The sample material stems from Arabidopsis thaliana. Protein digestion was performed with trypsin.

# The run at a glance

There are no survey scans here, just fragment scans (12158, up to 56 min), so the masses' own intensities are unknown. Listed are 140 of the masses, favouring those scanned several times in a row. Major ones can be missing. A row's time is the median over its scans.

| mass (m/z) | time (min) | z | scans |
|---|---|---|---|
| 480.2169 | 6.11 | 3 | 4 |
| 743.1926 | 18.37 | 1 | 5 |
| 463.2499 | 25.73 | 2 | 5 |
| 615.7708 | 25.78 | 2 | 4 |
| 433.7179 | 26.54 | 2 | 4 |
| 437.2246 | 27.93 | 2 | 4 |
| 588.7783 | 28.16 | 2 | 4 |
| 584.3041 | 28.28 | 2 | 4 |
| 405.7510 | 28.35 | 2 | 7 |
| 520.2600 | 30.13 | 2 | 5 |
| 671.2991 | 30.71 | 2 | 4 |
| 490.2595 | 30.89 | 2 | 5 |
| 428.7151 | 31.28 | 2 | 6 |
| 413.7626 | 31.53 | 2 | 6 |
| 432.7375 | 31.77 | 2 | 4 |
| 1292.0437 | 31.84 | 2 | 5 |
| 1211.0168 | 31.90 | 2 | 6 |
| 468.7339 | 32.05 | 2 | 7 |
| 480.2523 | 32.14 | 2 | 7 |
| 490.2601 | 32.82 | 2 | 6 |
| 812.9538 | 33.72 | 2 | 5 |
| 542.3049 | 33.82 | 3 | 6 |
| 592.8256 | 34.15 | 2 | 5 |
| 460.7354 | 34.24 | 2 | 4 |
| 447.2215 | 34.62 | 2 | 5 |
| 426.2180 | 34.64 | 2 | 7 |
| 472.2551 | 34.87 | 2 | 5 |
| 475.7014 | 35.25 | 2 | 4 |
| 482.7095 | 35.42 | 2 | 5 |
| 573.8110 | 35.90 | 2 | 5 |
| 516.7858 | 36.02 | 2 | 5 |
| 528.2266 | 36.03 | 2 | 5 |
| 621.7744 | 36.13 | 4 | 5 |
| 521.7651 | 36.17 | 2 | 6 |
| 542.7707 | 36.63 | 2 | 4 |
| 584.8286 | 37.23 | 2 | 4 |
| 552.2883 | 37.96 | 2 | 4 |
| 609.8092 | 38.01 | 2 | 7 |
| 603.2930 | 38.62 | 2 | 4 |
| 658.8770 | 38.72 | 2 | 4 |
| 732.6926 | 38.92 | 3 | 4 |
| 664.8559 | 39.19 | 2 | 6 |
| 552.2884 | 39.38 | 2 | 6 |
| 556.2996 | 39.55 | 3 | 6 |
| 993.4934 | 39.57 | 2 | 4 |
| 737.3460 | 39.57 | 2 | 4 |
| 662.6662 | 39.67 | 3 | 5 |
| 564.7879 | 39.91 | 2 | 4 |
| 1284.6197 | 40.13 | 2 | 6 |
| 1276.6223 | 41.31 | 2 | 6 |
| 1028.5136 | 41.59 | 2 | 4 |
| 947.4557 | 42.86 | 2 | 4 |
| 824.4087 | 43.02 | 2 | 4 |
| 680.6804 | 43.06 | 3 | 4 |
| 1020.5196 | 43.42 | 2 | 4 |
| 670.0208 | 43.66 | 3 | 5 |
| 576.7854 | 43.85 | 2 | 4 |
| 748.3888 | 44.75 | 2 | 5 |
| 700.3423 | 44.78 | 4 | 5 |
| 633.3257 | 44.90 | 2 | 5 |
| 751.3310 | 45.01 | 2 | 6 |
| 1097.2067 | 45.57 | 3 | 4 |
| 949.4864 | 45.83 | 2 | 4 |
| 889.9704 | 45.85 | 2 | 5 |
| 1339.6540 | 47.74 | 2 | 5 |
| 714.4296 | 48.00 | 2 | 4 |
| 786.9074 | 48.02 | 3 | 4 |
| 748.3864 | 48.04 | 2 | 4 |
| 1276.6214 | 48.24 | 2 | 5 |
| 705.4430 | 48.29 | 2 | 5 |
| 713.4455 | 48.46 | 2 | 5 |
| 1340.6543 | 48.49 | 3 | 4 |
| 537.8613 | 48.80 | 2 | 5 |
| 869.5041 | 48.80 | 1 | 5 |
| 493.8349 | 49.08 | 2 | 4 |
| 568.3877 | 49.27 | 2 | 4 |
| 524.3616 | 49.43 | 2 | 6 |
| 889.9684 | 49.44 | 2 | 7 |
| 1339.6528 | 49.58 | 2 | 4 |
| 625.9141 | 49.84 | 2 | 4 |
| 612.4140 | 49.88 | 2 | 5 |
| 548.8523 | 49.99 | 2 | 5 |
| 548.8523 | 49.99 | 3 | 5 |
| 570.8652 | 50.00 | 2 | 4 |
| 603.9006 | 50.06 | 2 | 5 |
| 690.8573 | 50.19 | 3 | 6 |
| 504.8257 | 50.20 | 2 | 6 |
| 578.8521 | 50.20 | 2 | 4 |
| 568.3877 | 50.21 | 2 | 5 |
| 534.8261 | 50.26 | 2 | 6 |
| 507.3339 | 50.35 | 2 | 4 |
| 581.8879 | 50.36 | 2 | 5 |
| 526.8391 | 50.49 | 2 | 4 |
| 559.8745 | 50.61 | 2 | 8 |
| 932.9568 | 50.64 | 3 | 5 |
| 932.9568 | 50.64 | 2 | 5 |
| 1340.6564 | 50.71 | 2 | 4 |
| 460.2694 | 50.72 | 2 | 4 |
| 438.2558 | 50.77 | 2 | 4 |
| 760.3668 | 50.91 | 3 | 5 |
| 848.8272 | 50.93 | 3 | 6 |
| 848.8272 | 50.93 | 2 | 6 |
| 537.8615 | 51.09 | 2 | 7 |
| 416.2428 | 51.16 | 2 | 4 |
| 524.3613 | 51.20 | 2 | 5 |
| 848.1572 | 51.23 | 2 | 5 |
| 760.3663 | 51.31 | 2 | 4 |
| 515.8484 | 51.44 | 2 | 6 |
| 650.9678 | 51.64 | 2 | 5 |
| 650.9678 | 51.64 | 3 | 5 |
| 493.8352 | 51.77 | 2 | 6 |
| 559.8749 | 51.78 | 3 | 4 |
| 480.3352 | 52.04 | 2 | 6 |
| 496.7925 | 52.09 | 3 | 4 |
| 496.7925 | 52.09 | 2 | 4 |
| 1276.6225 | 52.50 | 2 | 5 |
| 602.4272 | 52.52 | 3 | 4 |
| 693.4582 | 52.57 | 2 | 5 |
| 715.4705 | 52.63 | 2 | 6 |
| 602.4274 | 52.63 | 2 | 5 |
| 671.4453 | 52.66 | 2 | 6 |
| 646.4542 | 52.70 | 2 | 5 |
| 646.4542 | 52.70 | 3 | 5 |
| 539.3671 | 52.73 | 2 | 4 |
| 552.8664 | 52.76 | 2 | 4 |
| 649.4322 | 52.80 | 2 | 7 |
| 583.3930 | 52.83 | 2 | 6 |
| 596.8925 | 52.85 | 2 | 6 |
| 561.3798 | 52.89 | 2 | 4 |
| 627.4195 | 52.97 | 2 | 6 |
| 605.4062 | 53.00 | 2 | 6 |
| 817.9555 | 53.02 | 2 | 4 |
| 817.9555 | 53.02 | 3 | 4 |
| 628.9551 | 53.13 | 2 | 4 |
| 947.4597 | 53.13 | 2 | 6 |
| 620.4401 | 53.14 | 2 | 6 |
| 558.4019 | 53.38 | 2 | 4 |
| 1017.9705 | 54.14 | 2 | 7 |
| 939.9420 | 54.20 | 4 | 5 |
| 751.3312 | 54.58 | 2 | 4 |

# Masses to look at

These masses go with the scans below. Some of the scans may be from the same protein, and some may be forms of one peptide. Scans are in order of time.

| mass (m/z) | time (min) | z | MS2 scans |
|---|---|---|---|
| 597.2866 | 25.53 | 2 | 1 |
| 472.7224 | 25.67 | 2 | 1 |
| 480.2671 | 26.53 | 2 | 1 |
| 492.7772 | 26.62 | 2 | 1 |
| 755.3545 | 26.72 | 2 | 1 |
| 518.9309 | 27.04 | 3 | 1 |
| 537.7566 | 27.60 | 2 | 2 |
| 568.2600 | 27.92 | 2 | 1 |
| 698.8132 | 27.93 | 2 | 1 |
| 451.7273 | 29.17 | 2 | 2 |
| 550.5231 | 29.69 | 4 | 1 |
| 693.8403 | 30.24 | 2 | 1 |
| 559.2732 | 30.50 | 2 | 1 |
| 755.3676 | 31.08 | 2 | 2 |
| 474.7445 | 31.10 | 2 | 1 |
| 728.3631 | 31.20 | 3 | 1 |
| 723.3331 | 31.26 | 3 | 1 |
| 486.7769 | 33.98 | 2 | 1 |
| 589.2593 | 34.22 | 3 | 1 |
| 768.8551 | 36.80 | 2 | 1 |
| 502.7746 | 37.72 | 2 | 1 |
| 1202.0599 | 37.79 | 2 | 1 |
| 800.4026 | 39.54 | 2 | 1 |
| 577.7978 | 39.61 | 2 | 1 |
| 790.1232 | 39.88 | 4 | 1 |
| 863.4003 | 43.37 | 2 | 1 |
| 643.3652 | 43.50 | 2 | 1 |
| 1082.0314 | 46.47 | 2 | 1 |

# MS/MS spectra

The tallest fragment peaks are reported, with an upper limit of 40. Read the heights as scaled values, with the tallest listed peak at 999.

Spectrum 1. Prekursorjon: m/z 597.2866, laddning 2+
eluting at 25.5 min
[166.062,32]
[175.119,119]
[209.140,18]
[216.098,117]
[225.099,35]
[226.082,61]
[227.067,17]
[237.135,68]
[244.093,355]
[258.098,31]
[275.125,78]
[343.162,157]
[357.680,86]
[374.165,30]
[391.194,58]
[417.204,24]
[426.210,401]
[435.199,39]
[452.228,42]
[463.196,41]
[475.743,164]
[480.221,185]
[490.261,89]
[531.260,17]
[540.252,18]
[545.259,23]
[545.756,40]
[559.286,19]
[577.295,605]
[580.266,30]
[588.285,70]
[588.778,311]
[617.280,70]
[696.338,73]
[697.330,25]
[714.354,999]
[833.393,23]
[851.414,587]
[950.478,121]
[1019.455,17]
Possible identities:
1. NEVHHSVSER (99%)
Source protein: DNA-directed RNA polymerases II, IV and V subunit 9A (NRPB9A, Q6NLH0)
Fragment ions: y1 = 175.119; internal VH-CO = 209.140; a2 = 216.098; internal HS = 225.099; b2-H2O = 226.082; b2-NH3 = 227.067; internal VH = 237.135; b2 = 244.093; internal HH = 275.125; b3 = 343.162; y6++ = 357.680; y3-NH3 = 374.165; y3 = 391.194; y7-H2O++ = 417.204; y7++ = 426.210; a4 = 452.228; b4-NH3 = 463.196; y8++ = 475.743; b4 = 480.221; y4 = 490.261; y9-H2O++ = 531.260; y5-H2O = 559.286; y5 = 577.295; precursor-H2O++ = 588.285; precursor-NH3++ = 588.778; b5 = 617.280; y6-H2O = 696.338; y6-NH3 = 697.330; y6 = 714.354; y7 = 851.414; y8 = 950.478; b9 = 1019.455

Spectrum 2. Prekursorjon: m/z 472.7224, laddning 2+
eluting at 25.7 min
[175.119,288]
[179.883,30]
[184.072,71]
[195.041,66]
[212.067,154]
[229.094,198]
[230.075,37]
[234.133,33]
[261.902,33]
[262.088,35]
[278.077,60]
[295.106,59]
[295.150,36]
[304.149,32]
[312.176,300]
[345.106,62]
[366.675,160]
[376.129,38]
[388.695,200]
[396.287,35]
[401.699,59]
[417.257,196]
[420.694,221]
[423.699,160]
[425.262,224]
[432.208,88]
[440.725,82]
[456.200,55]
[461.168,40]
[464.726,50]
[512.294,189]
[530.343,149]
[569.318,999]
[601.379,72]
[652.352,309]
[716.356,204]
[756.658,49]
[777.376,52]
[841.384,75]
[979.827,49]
Possible identities:
1. NNM[+15.9949]GSLHR (99%)
Source protein: GYF domain-containing protein (At1g24300, F4I983)
Fragment ions: y1 = 175.119; b2-NH3 = 212.067; b2 = 229.094; internal NM[+15.9949] = 262.088; y2-NH3 = 295.150; y2 = 312.176; b3 = 376.129; y3 = 425.262; precursor-CH4SO++ = 440.725; y4 = 512.294; y5 = 569.318; y6-CH4SO = 652.352; y6 = 716.356

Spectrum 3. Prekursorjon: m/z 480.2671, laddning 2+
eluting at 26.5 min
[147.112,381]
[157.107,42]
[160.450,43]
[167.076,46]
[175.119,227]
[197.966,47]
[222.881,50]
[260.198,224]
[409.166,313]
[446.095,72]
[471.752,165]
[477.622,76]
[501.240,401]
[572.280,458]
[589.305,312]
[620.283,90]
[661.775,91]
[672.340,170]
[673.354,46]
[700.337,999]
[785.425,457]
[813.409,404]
Possible identities:
1. RNTEAQLK (95%)
Source protein: Early nodulin-93 (At5g25940, A0A178U994)
Fragment ions: y1 = 147.112; y2 = 260.198; precursor-NH3++ = 471.752; b4 = 501.240; b5 = 572.280; a6 = 672.340; b6 = 700.337; y7-H2O = 785.425; b7 = 813.409

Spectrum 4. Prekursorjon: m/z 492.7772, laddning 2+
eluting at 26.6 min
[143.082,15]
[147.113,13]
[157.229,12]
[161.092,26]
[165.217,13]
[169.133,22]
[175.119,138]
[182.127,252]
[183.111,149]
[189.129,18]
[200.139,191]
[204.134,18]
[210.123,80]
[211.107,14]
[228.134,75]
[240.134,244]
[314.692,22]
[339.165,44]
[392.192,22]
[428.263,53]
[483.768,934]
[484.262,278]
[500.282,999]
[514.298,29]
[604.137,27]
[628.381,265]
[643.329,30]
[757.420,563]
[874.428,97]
Possible identities:
1. QVEKPVER (95%)
Source protein: hypothetical protein (AT9943_LOCUS7311, A0A7G2E7Z7)
Fragment ions: y1 = 175.119; a2 = 200.139; b2-H2O = 210.123; b2-NH3 = 211.107; b2 = 228.134; y5++ = 314.692; b3-H2O = 339.165; precursor-H2O++ = 483.768; precursor-NH3++ = 484.262; y4 = 500.282; y5 = 628.381; y6 = 757.420

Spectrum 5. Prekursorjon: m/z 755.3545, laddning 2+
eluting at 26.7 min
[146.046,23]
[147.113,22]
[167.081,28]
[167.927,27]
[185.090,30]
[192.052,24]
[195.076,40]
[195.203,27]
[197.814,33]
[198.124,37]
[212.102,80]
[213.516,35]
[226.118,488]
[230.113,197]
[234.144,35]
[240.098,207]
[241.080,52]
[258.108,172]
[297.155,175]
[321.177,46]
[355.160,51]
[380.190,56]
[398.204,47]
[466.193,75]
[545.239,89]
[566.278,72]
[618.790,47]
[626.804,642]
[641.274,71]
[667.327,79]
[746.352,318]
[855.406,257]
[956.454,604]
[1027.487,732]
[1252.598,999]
Possible identities:
1. QEPQATTSTSGTSSK (99%)
Source protein: Signal recognition particle 19 kDa protein (SRP19, Q943Z6)
Fragment ions: y1 = 147.113; internal PQ-CO = 198.124; internal PQ = 226.118; a2 = 230.113; y2 = 234.144; b2-H2O = 240.098; b2-NH3 = 241.080; b2 = 258.108; internal PQA = 297.155; y3 = 321.177; b3 = 355.160; internal PQAT = 398.204; b4-NH3 = 466.193; y6 = 566.278; y13++ = 626.804; y7 = 667.327; precursor-H2O++ = 746.352; y9 = 855.406; y10 = 956.454; y11 = 1027.487; y13 = 1252.598

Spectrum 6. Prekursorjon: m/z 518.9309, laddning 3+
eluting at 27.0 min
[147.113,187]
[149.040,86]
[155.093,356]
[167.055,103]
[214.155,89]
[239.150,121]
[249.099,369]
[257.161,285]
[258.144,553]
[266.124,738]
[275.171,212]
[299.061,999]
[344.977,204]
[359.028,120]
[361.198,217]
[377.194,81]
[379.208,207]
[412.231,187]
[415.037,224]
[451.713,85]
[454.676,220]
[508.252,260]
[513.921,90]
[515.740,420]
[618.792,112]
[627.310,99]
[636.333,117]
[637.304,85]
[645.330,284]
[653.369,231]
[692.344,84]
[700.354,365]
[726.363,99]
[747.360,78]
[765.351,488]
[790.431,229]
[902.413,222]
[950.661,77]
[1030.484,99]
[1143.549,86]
Possible identities:
1. HQLEQEHQLHQK (99%)
Source protein: GYF domain-containing protein (At1g24300, F4I983)
Fragment ions: y1 = 147.113; b2-NH3 = 249.099; y2-H2O = 257.161; y2-NH3 = 258.144; b2 = 266.124; y2 = 275.171; b3-H2O = 361.198; b3 = 379.208; y3 = 412.231; b7++ = 451.713; b4 = 508.252; b8++ = 515.740; y10-H2O++ = 636.333; y10++ = 645.330; y5 = 653.369; y11-H2O++ = 700.354; b6 = 765.351; y6 = 790.431; b7 = 902.413; b8 = 1030.484; b9 = 1143.549

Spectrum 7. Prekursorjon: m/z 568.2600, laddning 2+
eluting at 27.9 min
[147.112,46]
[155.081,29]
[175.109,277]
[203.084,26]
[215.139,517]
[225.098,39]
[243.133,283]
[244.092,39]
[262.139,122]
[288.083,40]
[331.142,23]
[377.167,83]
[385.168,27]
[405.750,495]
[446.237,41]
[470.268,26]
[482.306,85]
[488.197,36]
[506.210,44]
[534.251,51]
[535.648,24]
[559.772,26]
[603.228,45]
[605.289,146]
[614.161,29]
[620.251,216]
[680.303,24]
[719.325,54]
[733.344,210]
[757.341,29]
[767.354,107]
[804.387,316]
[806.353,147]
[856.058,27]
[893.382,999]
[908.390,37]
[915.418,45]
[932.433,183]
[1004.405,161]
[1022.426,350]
Possible identities:
1. IESSVNEDDK (99%)
Source protein: CobW C-terminal domain-containing protein (At1g80480, A0A654ESB2)
Fragment ions: y1 = 147.112; a2 = 215.139; b2 = 243.133; internal NE = 244.092; y2 = 262.139; y3 = 377.167; y4-H2O = 488.197; y4 = 506.210; y5-NH3 = 603.228; y5 = 620.251; y6 = 719.325; y7 = 806.353; y8 = 893.382; y9-H2O = 1004.405; y9 = 1022.426

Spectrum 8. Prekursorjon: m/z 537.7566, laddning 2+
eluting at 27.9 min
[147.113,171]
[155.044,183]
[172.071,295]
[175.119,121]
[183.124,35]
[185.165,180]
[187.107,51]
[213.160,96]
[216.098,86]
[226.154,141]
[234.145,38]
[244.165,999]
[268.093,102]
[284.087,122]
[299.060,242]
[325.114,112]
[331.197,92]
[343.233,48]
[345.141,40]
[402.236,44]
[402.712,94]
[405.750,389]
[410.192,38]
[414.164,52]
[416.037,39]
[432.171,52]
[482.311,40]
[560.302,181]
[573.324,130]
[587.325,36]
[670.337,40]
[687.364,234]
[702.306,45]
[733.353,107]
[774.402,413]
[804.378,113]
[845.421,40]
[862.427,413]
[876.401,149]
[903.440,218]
Possible identities:
1. GNESNTEVPK (99%)
Source protein: GrpE protein homolog 1, mitochondrial (Mge1, Q9FLP3)
Fragment ions: y1 = 147.113; b2-NH3 = 155.044; b2 = 172.071; internal NT = 216.098; y2-H2O = 226.154; y2 = 244.165; b3-NH3 = 284.087; y3 = 343.233; internal NTE = 345.141; internal ESNT = 432.171; y5 = 573.324; y6-NH3 = 670.337; y6 = 687.364; y7 = 774.402; y8 = 903.440

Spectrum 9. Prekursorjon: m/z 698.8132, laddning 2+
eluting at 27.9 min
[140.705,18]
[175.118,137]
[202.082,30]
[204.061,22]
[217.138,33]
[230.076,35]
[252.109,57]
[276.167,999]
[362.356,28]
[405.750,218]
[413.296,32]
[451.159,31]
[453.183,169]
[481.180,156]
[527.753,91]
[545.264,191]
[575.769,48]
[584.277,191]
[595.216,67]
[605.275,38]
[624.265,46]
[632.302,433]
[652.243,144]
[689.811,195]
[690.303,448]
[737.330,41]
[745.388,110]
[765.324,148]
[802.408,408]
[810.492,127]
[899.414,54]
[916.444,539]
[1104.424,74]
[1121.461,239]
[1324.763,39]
Possible identities:
1. NDGGHNGISGPDTR (99%)
Source protein: RRM domain-containing protein (AN1_LOCUS1429, A0A654EBF5)
Fragment ions: y1 = 175.118; a2 = 202.082; b2 = 230.076; internal HN = 252.109; y2 = 276.167; a5 = 453.183; b5 = 481.180; y5 = 545.264; y12-NH3++ = 575.769; y12++ = 584.277; b6 = 595.216; y6 = 632.302; b7 = 652.243; precursor-H2O++ = 689.811; precursor-NH3++ = 690.303; a8 = 737.330; y7 = 745.388; b8 = 765.324; y8 = 802.408; y9-NH3 = 899.414; y9 = 916.444; b12-NH3 = 1104.424; b12 = 1121.461

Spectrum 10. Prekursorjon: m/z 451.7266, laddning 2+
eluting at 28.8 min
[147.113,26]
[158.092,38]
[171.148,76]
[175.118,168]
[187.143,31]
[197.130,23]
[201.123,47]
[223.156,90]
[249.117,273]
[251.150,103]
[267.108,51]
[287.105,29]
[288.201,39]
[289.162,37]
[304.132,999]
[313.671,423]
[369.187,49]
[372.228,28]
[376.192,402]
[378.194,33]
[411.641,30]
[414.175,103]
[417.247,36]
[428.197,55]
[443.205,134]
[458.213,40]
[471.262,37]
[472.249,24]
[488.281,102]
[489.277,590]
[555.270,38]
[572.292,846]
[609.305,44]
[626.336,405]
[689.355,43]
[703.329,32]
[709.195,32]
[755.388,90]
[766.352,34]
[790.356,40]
Possible identities:
1. FEHLSNR (99%)
Source protein: GYF domain-containing protein (At1g24300, F4I983)
Fragment ions: y1-NH3 = 158.092; y1 = 175.118; internal LS = 201.123; internal HL-CO = 223.156; internal HL = 251.150; internal EH = 267.108; y2 = 289.162; y5++ = 313.671; y6-H2O++ = 369.187; y3 = 376.192; y6++ = 378.194; b3 = 414.175; y4-H2O = 471.262; y4-NH3 = 472.249; y4 = 489.277; y5-NH3 = 609.305; y5 = 626.336; y6 = 755.388

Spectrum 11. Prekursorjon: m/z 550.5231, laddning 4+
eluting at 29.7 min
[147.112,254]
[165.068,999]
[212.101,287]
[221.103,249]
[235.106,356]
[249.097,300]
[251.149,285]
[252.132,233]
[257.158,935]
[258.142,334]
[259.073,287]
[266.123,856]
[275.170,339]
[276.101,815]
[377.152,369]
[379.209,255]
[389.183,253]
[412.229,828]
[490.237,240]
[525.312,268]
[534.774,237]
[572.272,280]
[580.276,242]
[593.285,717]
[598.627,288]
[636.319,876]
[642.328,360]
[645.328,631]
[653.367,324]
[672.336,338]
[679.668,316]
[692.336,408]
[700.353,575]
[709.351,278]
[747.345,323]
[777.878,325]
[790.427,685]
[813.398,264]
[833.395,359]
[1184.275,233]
Relative to scan 6, this peptide measures about 644.29 Da heavier. Recurring here: scan 6's y1, y2, y3, y5, y6 and y10++.
Possible identities:
1. M[+15.9949]QLQQHQLEQEHQLHQK (99%)
Source protein: GYF domain-containing protein (At1g24300, F4I983)
Fragment ions: y1 = 147.112; b2-CH4SO = 212.101; internal LH = 251.149; y2-H2O = 257.158; y2-NH3 = 258.142; b2-NH3 = 259.073; internal QH = 266.123; y2 = 275.170; b2 = 276.101; internal HQL = 379.209; b3 = 389.183; y3 = 412.229; y4 = 525.312; y9-NH3++ = 580.276; y10-H2O++ = 636.319; y10++ = 645.328; y5 = 653.367; y11-H2O++ = 700.353; y11++ = 709.351; y12++ = 777.878; y6 = 790.427; y13-NH3++ = 833.395

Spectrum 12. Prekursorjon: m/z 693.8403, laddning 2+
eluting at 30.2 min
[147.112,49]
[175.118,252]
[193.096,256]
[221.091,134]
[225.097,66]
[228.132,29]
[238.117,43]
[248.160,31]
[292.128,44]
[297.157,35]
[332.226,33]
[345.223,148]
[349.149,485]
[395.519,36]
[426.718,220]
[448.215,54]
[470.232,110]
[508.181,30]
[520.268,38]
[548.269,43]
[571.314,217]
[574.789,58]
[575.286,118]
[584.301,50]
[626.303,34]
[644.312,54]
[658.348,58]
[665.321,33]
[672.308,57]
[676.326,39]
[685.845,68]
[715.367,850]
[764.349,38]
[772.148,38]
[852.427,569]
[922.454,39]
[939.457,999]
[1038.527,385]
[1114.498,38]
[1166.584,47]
Possible identities:
1. GYQVSHGSPEAVR (99%)
Source protein: GYF domain-containing protein (At1g24300, F4I983)
Fragment ions: y1 = 175.118; a2 = 193.096; b2 = 221.091; internal SH = 225.097; internal QV = 228.132; internal YQ = 292.128; y3 = 345.223; b3 = 349.149; y8++ = 426.718; b4 = 448.215; y9++ = 470.232; y5 = 571.314; y11-H2O++ = 574.789; y11-NH3++ = 575.286; a6 = 644.312; y6 = 658.348; y12++ = 665.321; b6 = 672.308; y7 = 715.367; y8 = 852.427; y9 = 939.457; y10 = 1038.527; y11 = 1166.584

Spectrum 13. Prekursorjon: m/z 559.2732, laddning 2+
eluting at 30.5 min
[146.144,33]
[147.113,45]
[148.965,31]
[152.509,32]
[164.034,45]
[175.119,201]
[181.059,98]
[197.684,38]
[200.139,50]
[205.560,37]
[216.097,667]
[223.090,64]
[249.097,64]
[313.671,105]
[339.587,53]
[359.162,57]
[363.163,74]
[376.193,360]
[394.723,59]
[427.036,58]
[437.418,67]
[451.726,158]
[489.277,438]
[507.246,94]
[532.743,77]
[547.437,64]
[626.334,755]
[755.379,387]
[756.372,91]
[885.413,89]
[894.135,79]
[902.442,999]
Relative to scan 10, this peptide measures about 215.09 Da heavier. Shared peaks include that scan's y1, y3, y4, y5, y5++ and y6.
Possible identities:
1. SQFEHLSNR (99%)
Source protein: GYF domain-containing protein (At1g24300, F4I983)
Fragment ions: y1 = 175.119; b2 = 216.097; y5++ = 313.671; y3-NH3 = 359.162; b3 = 363.163; y3 = 376.193; y7++ = 451.726; y4 = 489.277; y8-NH3++ = 507.246; y5 = 626.334; y6 = 755.379; y7-NH3 = 885.413; y7 = 902.442

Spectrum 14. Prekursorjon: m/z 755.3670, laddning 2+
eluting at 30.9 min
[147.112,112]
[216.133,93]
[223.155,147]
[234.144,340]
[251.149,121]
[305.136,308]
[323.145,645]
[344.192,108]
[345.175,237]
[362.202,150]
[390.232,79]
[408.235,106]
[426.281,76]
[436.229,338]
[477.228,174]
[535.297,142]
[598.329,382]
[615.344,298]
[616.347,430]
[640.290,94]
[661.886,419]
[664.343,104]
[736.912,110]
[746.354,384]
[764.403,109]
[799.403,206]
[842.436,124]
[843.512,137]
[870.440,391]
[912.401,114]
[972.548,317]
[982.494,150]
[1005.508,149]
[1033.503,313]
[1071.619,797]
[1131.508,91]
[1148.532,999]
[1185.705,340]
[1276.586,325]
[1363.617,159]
Possible identities:
1. RGIVGDSNAYDQSK (99%)
Source protein: AT3G21215 protein (At3g21215, Q9ASW4)
Fragment ions: y1 = 147.112; y2-H2O = 216.133; y2 = 234.144; y3-H2O = 344.192; y3-NH3 = 345.175; y3 = 362.202; b4 = 426.281; y4 = 477.228; b6 = 598.329; y5 = 640.290; precursor-H2O++ = 746.354; b8 = 799.403; b9 = 870.440; y8 = 912.401; a10 = 1005.508; b10 = 1033.503; b11-NH3 = 1131.508; b11 = 1148.532; b12 = 1276.586; b13 = 1363.617

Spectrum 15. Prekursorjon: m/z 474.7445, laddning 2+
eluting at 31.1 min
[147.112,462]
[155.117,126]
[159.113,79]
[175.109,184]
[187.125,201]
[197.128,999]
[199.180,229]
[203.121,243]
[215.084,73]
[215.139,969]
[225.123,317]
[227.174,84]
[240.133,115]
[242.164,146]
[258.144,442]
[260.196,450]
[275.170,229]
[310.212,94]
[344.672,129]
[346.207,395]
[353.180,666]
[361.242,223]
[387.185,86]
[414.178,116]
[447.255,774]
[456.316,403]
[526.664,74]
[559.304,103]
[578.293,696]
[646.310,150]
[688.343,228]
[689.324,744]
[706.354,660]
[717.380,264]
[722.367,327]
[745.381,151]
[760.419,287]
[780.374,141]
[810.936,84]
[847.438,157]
Possible identities:
1. ELQMTAQK (99%)
Source protein: Clustered mitochondria protein (FMT, F4J5S1)
Fragment ions: y1 = 147.112; a2 = 215.139; b2-H2O = 225.123; y2-NH3 = 258.144; y2 = 275.170; y6-H2O++ = 344.672; y3 = 346.207; b3-H2O = 353.180; y4 = 447.255; y5 = 578.293; y6-H2O = 688.343; y6-NH3 = 689.324; y6 = 706.354

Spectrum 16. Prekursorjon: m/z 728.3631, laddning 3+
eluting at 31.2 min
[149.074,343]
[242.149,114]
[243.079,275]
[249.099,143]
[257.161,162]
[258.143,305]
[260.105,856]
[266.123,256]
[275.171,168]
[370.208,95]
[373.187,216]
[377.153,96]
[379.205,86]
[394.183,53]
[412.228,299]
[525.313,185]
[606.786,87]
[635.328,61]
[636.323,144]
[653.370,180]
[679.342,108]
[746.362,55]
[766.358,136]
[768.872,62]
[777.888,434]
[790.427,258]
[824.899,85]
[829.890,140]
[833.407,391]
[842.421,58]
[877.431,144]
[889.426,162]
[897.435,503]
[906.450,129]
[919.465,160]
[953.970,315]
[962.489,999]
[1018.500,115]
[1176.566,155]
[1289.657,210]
Compared with scan 11, this peptide measures about 16.00 Da lighter. The peaks in common include scan 11's y2, y3, y4, y5, y6 and y12++. Shifted by that mass: scan 11's b2 to 260.105, b3 to 373.187.
Possible identities:
1. MQLQQHQLEQEHQLHQK (99%)
Source protein: GYF domain-containing protein (At1g24300, F4I983)
Fragment ions: internal QL = 242.149; b2-NH3 = 243.079; y2-H2O = 257.161; y2-NH3 = 258.143; b2 = 260.105; internal QH = 266.123; y2 = 275.171; internal QLQ = 370.208; b3 = 373.187; internal HQL = 379.205; internal QQH = 394.183; y3 = 412.228; y4 = 525.313; y10-H2O++ = 636.323; y5 = 653.370; b6 = 766.358; y12-H2O++ = 768.872; y12++ = 777.888; y6 = 790.427; b13++ = 829.890; y13-NH3++ = 833.407; b14-H2O++ = 877.431; y14-NH3++ = 897.435; y7 = 919.465; y15-NH3++ = 953.970; y15++ = 962.489; y9 = 1176.566; y10 = 1289.657

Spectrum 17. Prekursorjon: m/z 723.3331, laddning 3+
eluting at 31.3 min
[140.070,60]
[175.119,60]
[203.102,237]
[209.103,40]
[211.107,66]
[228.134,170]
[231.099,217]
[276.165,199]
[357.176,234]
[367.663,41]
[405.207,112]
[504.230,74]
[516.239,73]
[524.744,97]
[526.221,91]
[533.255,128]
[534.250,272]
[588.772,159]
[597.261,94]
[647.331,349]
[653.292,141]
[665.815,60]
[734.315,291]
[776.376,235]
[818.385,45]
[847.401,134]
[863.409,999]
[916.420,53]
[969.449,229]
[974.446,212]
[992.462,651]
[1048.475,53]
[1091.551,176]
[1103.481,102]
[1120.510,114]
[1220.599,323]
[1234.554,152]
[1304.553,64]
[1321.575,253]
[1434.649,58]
Possible identities:
1. TESAHAHISNQESELEETR (99%)
Source protein: GYF domain-containing protein (At1g24300, F4I983)
Fragment ions: y1 = 175.119; a2 = 203.102; internal AH = 209.103; b2 = 231.099; y2 = 276.165; b7++ = 367.663; y3 = 405.207; y4-H2O = 516.239; b10++ = 524.744; b5 = 526.221; y4 = 534.250; b11++ = 588.772; b6 = 597.261; y5 = 647.331; b12++ = 653.292; b7 = 734.315; y6 = 776.376; b8 = 847.401; y7 = 863.409; b9-H2O = 916.420; y17++ = 969.449; y8-H2O = 974.446; y8 = 992.462; b10 = 1048.475; y9-NH3 = 1103.481; y9 = 1120.510; y10 = 1234.554; y11-NH3 = 1304.553; y11 = 1321.575; y12 = 1434.649

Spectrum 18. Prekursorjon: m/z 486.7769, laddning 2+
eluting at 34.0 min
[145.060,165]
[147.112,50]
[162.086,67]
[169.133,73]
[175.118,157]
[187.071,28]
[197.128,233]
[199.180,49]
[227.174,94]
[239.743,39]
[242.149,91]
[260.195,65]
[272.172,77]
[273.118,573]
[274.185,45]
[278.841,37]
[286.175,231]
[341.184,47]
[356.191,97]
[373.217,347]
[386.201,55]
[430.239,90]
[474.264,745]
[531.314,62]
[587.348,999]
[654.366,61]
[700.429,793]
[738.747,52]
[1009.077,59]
Possible identities:
1. ASNILVNNK (98%)
Source protein: Cyclin-dependent kinase C-2 C (CDC2C, B5X564)
Fragment ions: y1 = 147.112; internal IL-CO = 199.180; internal IL = 227.174; b3 = 273.118; b4 = 386.201; y4 = 474.264; y5 = 587.348; y6 = 700.429

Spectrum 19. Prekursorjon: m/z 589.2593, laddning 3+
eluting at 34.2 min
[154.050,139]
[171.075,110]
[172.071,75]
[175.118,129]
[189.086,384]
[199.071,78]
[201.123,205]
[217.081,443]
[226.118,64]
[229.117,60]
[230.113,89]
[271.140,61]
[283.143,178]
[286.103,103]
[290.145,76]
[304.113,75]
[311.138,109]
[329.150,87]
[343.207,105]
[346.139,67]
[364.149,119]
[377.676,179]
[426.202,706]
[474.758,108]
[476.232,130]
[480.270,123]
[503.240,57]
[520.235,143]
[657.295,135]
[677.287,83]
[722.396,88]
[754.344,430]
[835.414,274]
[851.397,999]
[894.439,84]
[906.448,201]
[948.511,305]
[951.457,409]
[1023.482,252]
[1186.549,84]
Possible identities:
1. SESEFYATPPHTEDR (99%)
Source protein: GYF domain-containing protein (At1g24300, F4I983)
Fragment ions: y1 = 175.118; a2 = 189.086; b2-H2O = 199.071; b2 = 217.081; internal FY-CO = 283.143; b3-H2O = 286.103; y2 = 290.145; b3 = 304.113; internal FY = 311.138; y5++ = 329.150; internal SEF-H2O = 346.139; internal SEF = 364.149; y6++ = 377.676; y7++ = 426.202; y9-H2O++ = 503.240; y4 = 520.235; y5 = 657.295; internal PPHTED = 677.287; y6 = 754.344; y7 = 851.397; y9 = 1023.482; y10 = 1186.549

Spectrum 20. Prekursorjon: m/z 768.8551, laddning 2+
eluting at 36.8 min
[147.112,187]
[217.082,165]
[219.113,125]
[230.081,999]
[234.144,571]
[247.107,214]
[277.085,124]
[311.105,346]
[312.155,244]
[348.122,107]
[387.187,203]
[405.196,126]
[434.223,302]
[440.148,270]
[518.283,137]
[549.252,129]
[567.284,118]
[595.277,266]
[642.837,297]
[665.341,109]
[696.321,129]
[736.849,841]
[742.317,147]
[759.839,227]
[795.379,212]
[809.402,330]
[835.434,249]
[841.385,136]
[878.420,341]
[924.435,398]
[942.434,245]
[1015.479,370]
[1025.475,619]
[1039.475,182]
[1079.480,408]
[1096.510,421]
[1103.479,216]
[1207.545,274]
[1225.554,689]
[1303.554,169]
Possible identities:
1. DTLQHM[+15.9949]VFDAESK (99%)
Source protein: AT3G21215 protein (At3g21215, Q9ASW4)
Fragment ions: y1 = 147.112; b2 = 217.082; y2 = 234.144; b3-H2O = 312.155; y4 = 434.223; y5 = 549.252; a5 = 567.284; b5 = 595.277; y6 = 696.321; precursor-CH4SO++ = 736.849; b6 = 742.317; precursor-H2O++ = 759.839; y7 = 795.379; b7 = 841.385; y8-CH4SO = 878.420; y8 = 942.434; y9-CH4SO = 1015.479; b9-CH4SO = 1039.475; y9 = 1079.480; b9 = 1103.479; y10 = 1207.545; b11 = 1303.554

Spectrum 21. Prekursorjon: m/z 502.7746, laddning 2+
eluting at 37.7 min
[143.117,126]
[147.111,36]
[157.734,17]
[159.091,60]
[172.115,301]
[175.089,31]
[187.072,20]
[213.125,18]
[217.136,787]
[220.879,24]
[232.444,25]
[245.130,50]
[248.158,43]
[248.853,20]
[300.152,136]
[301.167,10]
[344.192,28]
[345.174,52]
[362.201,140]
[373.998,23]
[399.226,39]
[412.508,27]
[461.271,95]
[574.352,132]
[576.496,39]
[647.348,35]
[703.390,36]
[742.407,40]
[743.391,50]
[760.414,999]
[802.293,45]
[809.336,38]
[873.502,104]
Possible identities:
1. MIGELVNTK (99%)
Source protein: CobW C-terminal domain-containing protein (At1g80480, A0A654ESB2)
Fragment ions: y1 = 147.111; internal GE = 187.072; a2 = 217.136; b2 = 245.130; y2 = 248.158; internal IGE = 300.152; y3-H2O = 344.192; y3-NH3 = 345.174; y3 = 362.201; y4 = 461.271; y5 = 574.352; y6 = 703.390; y7-H2O = 742.407; y7-NH3 = 743.391; y7 = 760.414; y8 = 873.502

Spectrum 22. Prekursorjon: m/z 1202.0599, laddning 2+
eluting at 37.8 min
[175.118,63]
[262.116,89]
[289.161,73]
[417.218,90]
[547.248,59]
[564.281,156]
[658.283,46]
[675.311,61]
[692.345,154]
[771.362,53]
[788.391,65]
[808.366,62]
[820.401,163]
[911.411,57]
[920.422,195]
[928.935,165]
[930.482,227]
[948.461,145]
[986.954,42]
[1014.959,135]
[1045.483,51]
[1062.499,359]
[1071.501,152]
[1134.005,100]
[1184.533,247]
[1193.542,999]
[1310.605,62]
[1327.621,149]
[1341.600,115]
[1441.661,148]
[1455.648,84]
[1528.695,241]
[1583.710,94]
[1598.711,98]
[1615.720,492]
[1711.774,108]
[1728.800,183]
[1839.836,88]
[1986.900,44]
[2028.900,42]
Possible identities:
1. FNLGDQLSSNQHNQQQFQNR (99%)
Source protein: GYF domain-containing protein (At1g24300, F4I983)
Fragment ions: y1 = 175.118; b2 = 262.116; y2 = 289.161; y3 = 417.218; b5 = 547.248; y4 = 564.281; b6-NH3 = 658.283; b6 = 675.311; y5 = 692.345; b7-NH3 = 771.362; b7 = 788.391; y13++ = 808.366; y6 = 820.401; b16-H2O++ = 911.411; b16++ = 920.422; y15++ = 928.935; y7 = 948.461; y17++ = 1014.959; y8-NH3 = 1045.483; y8 = 1062.499; y18++ = 1071.501; precursor-NH3++ = 1193.542; y10-NH3 = 1310.605; y10 = 1327.621; b12 = 1341.600; y11 = 1441.661; b13 = 1455.648; y12 = 1528.695; b14 = 1583.710; y13-NH3 = 1598.711; y13 = 1615.720; b15 = 1711.774; y14 = 1728.800; b16 = 1839.836; b17 = 1986.900; y17 = 2028.900

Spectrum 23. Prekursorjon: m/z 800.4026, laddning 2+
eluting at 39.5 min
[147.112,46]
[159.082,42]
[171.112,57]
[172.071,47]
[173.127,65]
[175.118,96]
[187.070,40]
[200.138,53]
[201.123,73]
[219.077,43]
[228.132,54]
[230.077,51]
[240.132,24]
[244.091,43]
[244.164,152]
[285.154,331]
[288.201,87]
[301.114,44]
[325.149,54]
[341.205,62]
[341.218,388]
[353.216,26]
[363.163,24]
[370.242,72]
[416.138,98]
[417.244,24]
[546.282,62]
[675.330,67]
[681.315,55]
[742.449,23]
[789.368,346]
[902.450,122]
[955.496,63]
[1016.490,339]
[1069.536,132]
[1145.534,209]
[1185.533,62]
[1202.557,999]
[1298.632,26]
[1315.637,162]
Possible identities:
1. IGNLGENINEEELR (99%)
Source protein: AT3G21215 protein (At3g21215, Q9ASW4)
Fragment ions: b2 = 171.112; internal GN = 172.071; y1 = 175.118; internal GE = 187.070; internal NL-CO = 200.138; internal NL = 228.132; internal EN = 244.091; b3 = 285.154; y2 = 288.201; internal GEN = 301.114; y3 = 417.244; y4 = 546.282; y5 = 675.330; b7-NH3 = 681.315; y6 = 789.368; y7 = 902.450; y8 = 1016.490; y9 = 1145.534; y10-NH3 = 1185.533; y10 = 1202.557; y11 = 1315.637

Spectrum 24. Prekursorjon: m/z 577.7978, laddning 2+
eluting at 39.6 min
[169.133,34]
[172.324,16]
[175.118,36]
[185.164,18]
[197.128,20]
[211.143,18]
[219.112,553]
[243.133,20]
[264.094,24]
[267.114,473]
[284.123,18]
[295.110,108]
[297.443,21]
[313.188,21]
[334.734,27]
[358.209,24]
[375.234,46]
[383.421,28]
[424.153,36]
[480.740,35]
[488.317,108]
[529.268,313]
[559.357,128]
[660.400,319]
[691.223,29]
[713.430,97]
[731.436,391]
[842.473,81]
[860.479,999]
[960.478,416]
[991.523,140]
Possible identities:
1. YMEATAIISR (99%)
Source protein: Mitochondrial import inner membrane translocase subunit TIM13 (TIM13, Q9XH48)
Fragment ions: y1 = 175.118; a2 = 267.114; b2 = 295.110; y3-NH3 = 358.209; y3 = 375.234; b3 = 424.153; y4 = 488.317; y5 = 559.357; y6 = 660.400; y7-H2O = 713.430; y7 = 731.436; y8-H2O = 842.473; y8 = 860.479; y9 = 991.523

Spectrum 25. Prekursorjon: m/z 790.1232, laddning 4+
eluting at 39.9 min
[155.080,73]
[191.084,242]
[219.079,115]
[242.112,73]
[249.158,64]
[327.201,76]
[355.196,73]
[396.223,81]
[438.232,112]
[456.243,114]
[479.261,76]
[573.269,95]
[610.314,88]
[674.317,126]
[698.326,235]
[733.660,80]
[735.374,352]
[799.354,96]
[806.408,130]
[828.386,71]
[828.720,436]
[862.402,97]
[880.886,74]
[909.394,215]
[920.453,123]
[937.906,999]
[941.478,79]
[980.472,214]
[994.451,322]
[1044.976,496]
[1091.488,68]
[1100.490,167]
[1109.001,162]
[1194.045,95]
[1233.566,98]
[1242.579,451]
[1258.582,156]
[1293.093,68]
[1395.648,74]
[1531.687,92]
Possible identities:
1. M[+15.9949]APSGLTPGIQTLGGYSDHGGSHNAPSTFGAR (99%)
Source protein: GYF domain-containing protein (At1g24300, F4I983)
Fragment ions: b2-CH4SO = 155.080; a2 = 191.084; b2 = 219.079; internal PSG = 242.112; internal PSGL = 355.196; internal PGIQ = 396.223; internal PSGLT = 456.243; b6 = 573.269; b7-CH4SO = 610.314; b7 = 674.317; y14++ = 698.326; y7 = 735.374; y16++ = 799.354; y8 = 806.408; b9 = 828.386; y25+++ = 828.720; y26+++ = 862.402; y17++ = 880.886; y18++ = 909.394; y9 = 920.453; y19++ = 937.906; b10 = 941.478; y30+++ = 980.472; y20++ = 994.451; y21++ = 1044.976; y22-NH3++ = 1100.490; y22++ = 1109.001; y24++ = 1194.045; y25-H2O++ = 1233.566; y25++ = 1242.579; y13 = 1258.582; y26++ = 1293.093; y14 = 1395.648

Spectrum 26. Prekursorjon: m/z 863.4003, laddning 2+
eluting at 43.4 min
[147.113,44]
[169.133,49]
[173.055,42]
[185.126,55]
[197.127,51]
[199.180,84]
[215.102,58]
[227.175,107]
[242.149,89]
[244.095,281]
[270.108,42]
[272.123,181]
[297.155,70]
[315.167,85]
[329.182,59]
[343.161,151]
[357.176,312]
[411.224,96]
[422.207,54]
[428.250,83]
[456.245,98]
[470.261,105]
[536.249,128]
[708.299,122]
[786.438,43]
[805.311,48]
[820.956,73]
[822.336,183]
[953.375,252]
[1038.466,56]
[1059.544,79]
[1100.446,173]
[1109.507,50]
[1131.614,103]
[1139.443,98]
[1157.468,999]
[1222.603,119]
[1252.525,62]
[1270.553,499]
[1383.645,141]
Possible identities:
1. VDGALLGFMNGDNGSMK (99%)
Source protein: GYF domain-containing protein (At1g24300, F4I983)
Fragment ions: y1 = 147.113; internal DG = 173.055; internal AL = 185.126; internal LL-CO = 199.180; b2 = 215.102; internal LL = 227.175; internal GAL = 242.149; internal DGA = 244.095; b3 = 272.123; a4 = 315.167; b4 = 343.161; internal DGAL = 357.176; y4 = 422.207; a5 = 428.250; b5 = 456.245; y5 = 536.249; y7 = 708.299; y8-NH3 = 805.311; y8 = 822.336; y9 = 953.375; y10 = 1100.446; y11 = 1157.468; y12 = 1270.553; y13 = 1383.645

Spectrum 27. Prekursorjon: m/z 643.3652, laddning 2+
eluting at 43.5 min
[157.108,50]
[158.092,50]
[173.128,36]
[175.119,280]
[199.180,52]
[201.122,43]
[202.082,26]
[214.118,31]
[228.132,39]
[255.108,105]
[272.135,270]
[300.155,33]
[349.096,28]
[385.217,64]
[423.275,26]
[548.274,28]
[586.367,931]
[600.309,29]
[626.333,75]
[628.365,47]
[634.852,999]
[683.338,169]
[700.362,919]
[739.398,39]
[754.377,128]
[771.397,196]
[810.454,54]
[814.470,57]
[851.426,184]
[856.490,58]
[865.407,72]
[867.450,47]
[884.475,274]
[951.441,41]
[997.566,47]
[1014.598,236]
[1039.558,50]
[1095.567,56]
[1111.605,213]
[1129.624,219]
Possible identities:
1. RDSLIDALLNR (99%)
Source protein: Trihelix transcription factor GT-3a (GT-3A, Q9SDW0)
Fragment ions: y1-H2O = 157.108; y1-NH3 = 158.092; internal SL-CO = 173.128; y1 = 175.119; internal SL = 201.122; b2-NH3 = 255.108; b2 = 272.135; internal IDA = 300.155; y3-NH3 = 385.217; y5 = 586.367; precursor-NH3++ = 634.852; b6-NH3 = 683.338; b6 = 700.362; b7-NH3 = 754.377; b7 = 771.397; y7 = 814.470; a8 = 856.490; b8-NH3 = 867.450; b8 = 884.475; b9 = 997.566; y9 = 1014.598; b10 = 1111.605; y10 = 1129.624

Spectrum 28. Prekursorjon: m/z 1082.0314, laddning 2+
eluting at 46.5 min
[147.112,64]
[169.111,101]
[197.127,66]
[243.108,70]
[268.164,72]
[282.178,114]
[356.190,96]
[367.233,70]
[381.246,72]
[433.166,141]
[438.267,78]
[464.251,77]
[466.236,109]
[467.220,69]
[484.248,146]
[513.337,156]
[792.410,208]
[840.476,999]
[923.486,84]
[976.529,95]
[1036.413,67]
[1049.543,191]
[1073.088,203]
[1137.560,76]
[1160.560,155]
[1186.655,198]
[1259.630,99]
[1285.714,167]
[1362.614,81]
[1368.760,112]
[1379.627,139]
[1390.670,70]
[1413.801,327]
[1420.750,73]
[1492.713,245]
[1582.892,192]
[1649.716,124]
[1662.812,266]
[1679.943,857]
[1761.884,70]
Possible identities: no reliable match

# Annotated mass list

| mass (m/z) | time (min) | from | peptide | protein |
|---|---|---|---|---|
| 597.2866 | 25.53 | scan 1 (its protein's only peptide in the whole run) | NEVHHSVSER | NRPB9A (rests on one peptide) |
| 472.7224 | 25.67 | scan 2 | NNM[+15.9949]GSLHR | GYF domain-containing protein (F4I983) |
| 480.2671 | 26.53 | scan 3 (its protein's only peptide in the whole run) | RNTEAQLK | Early nodulin-93 (A0A178U994) (rests on one peptide) |
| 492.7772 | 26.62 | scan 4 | QVEKPVER | hypothetical protein (A0A7G2E7Z7) |
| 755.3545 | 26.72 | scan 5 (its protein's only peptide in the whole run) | QEPQATTSTSGTSSK | SRP19 (rests on one peptide) |
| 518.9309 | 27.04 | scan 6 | HQLEQEHQLHQK | GYF domain-containing protein (F4I983) |
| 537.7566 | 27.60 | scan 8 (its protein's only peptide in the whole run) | GNESNTEVPK | Mge1 (rests on one peptide) |
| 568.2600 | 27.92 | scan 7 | IESSVNEDDK | CobW C-terminal domain-containing protein (A0A654ESB2) |
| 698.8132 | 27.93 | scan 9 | NDGGHNGISGPDTR | RRM domain-containing protein (A0A654EBF5) |
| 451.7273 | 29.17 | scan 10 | FEHLSNR | GYF domain-containing protein (F4I983) |
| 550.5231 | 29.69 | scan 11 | M[+15.9949]QLQQHQLEQEHQLHQK | GYF domain-containing protein (F4I983) |
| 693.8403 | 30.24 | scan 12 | GYQVSHGSPEAVR | GYF domain-containing protein (F4I983) |
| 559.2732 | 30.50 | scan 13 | SQFEHLSNR | GYF domain-containing protein (F4I983) |
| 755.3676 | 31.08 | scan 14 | RGIVGDSNAYDQSK | AT3G21215 protein (Q9ASW4) |
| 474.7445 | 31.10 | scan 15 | ELQMTAQK | FMT |
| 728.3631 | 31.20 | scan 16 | MQLQQHQLEQEHQLHQK | GYF domain-containing protein (F4I983) |
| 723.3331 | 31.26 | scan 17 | TESAHAHISNQESELEETR | GYF domain-containing protein (F4I983) |
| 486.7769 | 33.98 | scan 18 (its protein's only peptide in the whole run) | ASNILVNNK | CDC2C (rests on one peptide) |
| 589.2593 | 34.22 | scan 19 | SESEFYATPPHTEDR | GYF domain-containing protein (F4I983) |
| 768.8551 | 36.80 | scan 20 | DTLQHM[+15.9949]VFDAESK | AT3G21215 protein (Q9ASW4) |
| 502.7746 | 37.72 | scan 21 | MIGELVNTK | CobW C-terminal domain-containing protein (A0A654ESB2) |
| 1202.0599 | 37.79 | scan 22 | FNLGDQLSSNQHNQQQFQNR | GYF domain-containing protein (F4I983) |
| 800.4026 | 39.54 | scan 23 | IGNLGENINEEELR | AT3G21215 protein (Q9ASW4) |
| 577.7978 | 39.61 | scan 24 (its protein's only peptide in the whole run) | YMEATAIISR | TIM13 (rests on one peptide) |
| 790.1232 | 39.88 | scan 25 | M[+15.9949]APSGLTPGIQTLGGYSDHGGSHNAPSTFGAR | GYF domain-containing protein (F4I983) |
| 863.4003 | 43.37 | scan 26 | VDGALLGFMNGDNGSMK | GYF domain-containing protein (F4I983) |
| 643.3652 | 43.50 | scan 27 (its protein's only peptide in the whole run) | RDSLIDALLNR | GT-3A (rests on one peptide) |
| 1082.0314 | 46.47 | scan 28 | no label | - |

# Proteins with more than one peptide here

- Scans 2, 6, 10, 11, 12, 13, 16, 17, 19, 22, 25 and 26: 11 peptides of GYF domain-containing protein (At1g24300, F4I983). These scans cover residues 366-382, 419-431, 535-553, 599-613, 738-766, 819-835, 1205-1236 and 1251-1258 of its 1495 residues.
- Scans 7 and 21: 2 peptides of CobW C-terminal domain-containing protein (At1g80480, A0A654ESB2). These scans cover residues 164-172 and 299-308 of its 444 residues.
- Scans 14, 20 and 23: 3 peptides of AT3G21215 protein (At3g21215, Q9ASW4). These scans cover residues 114-126, 142-155 and 237-250 of its 339 residues.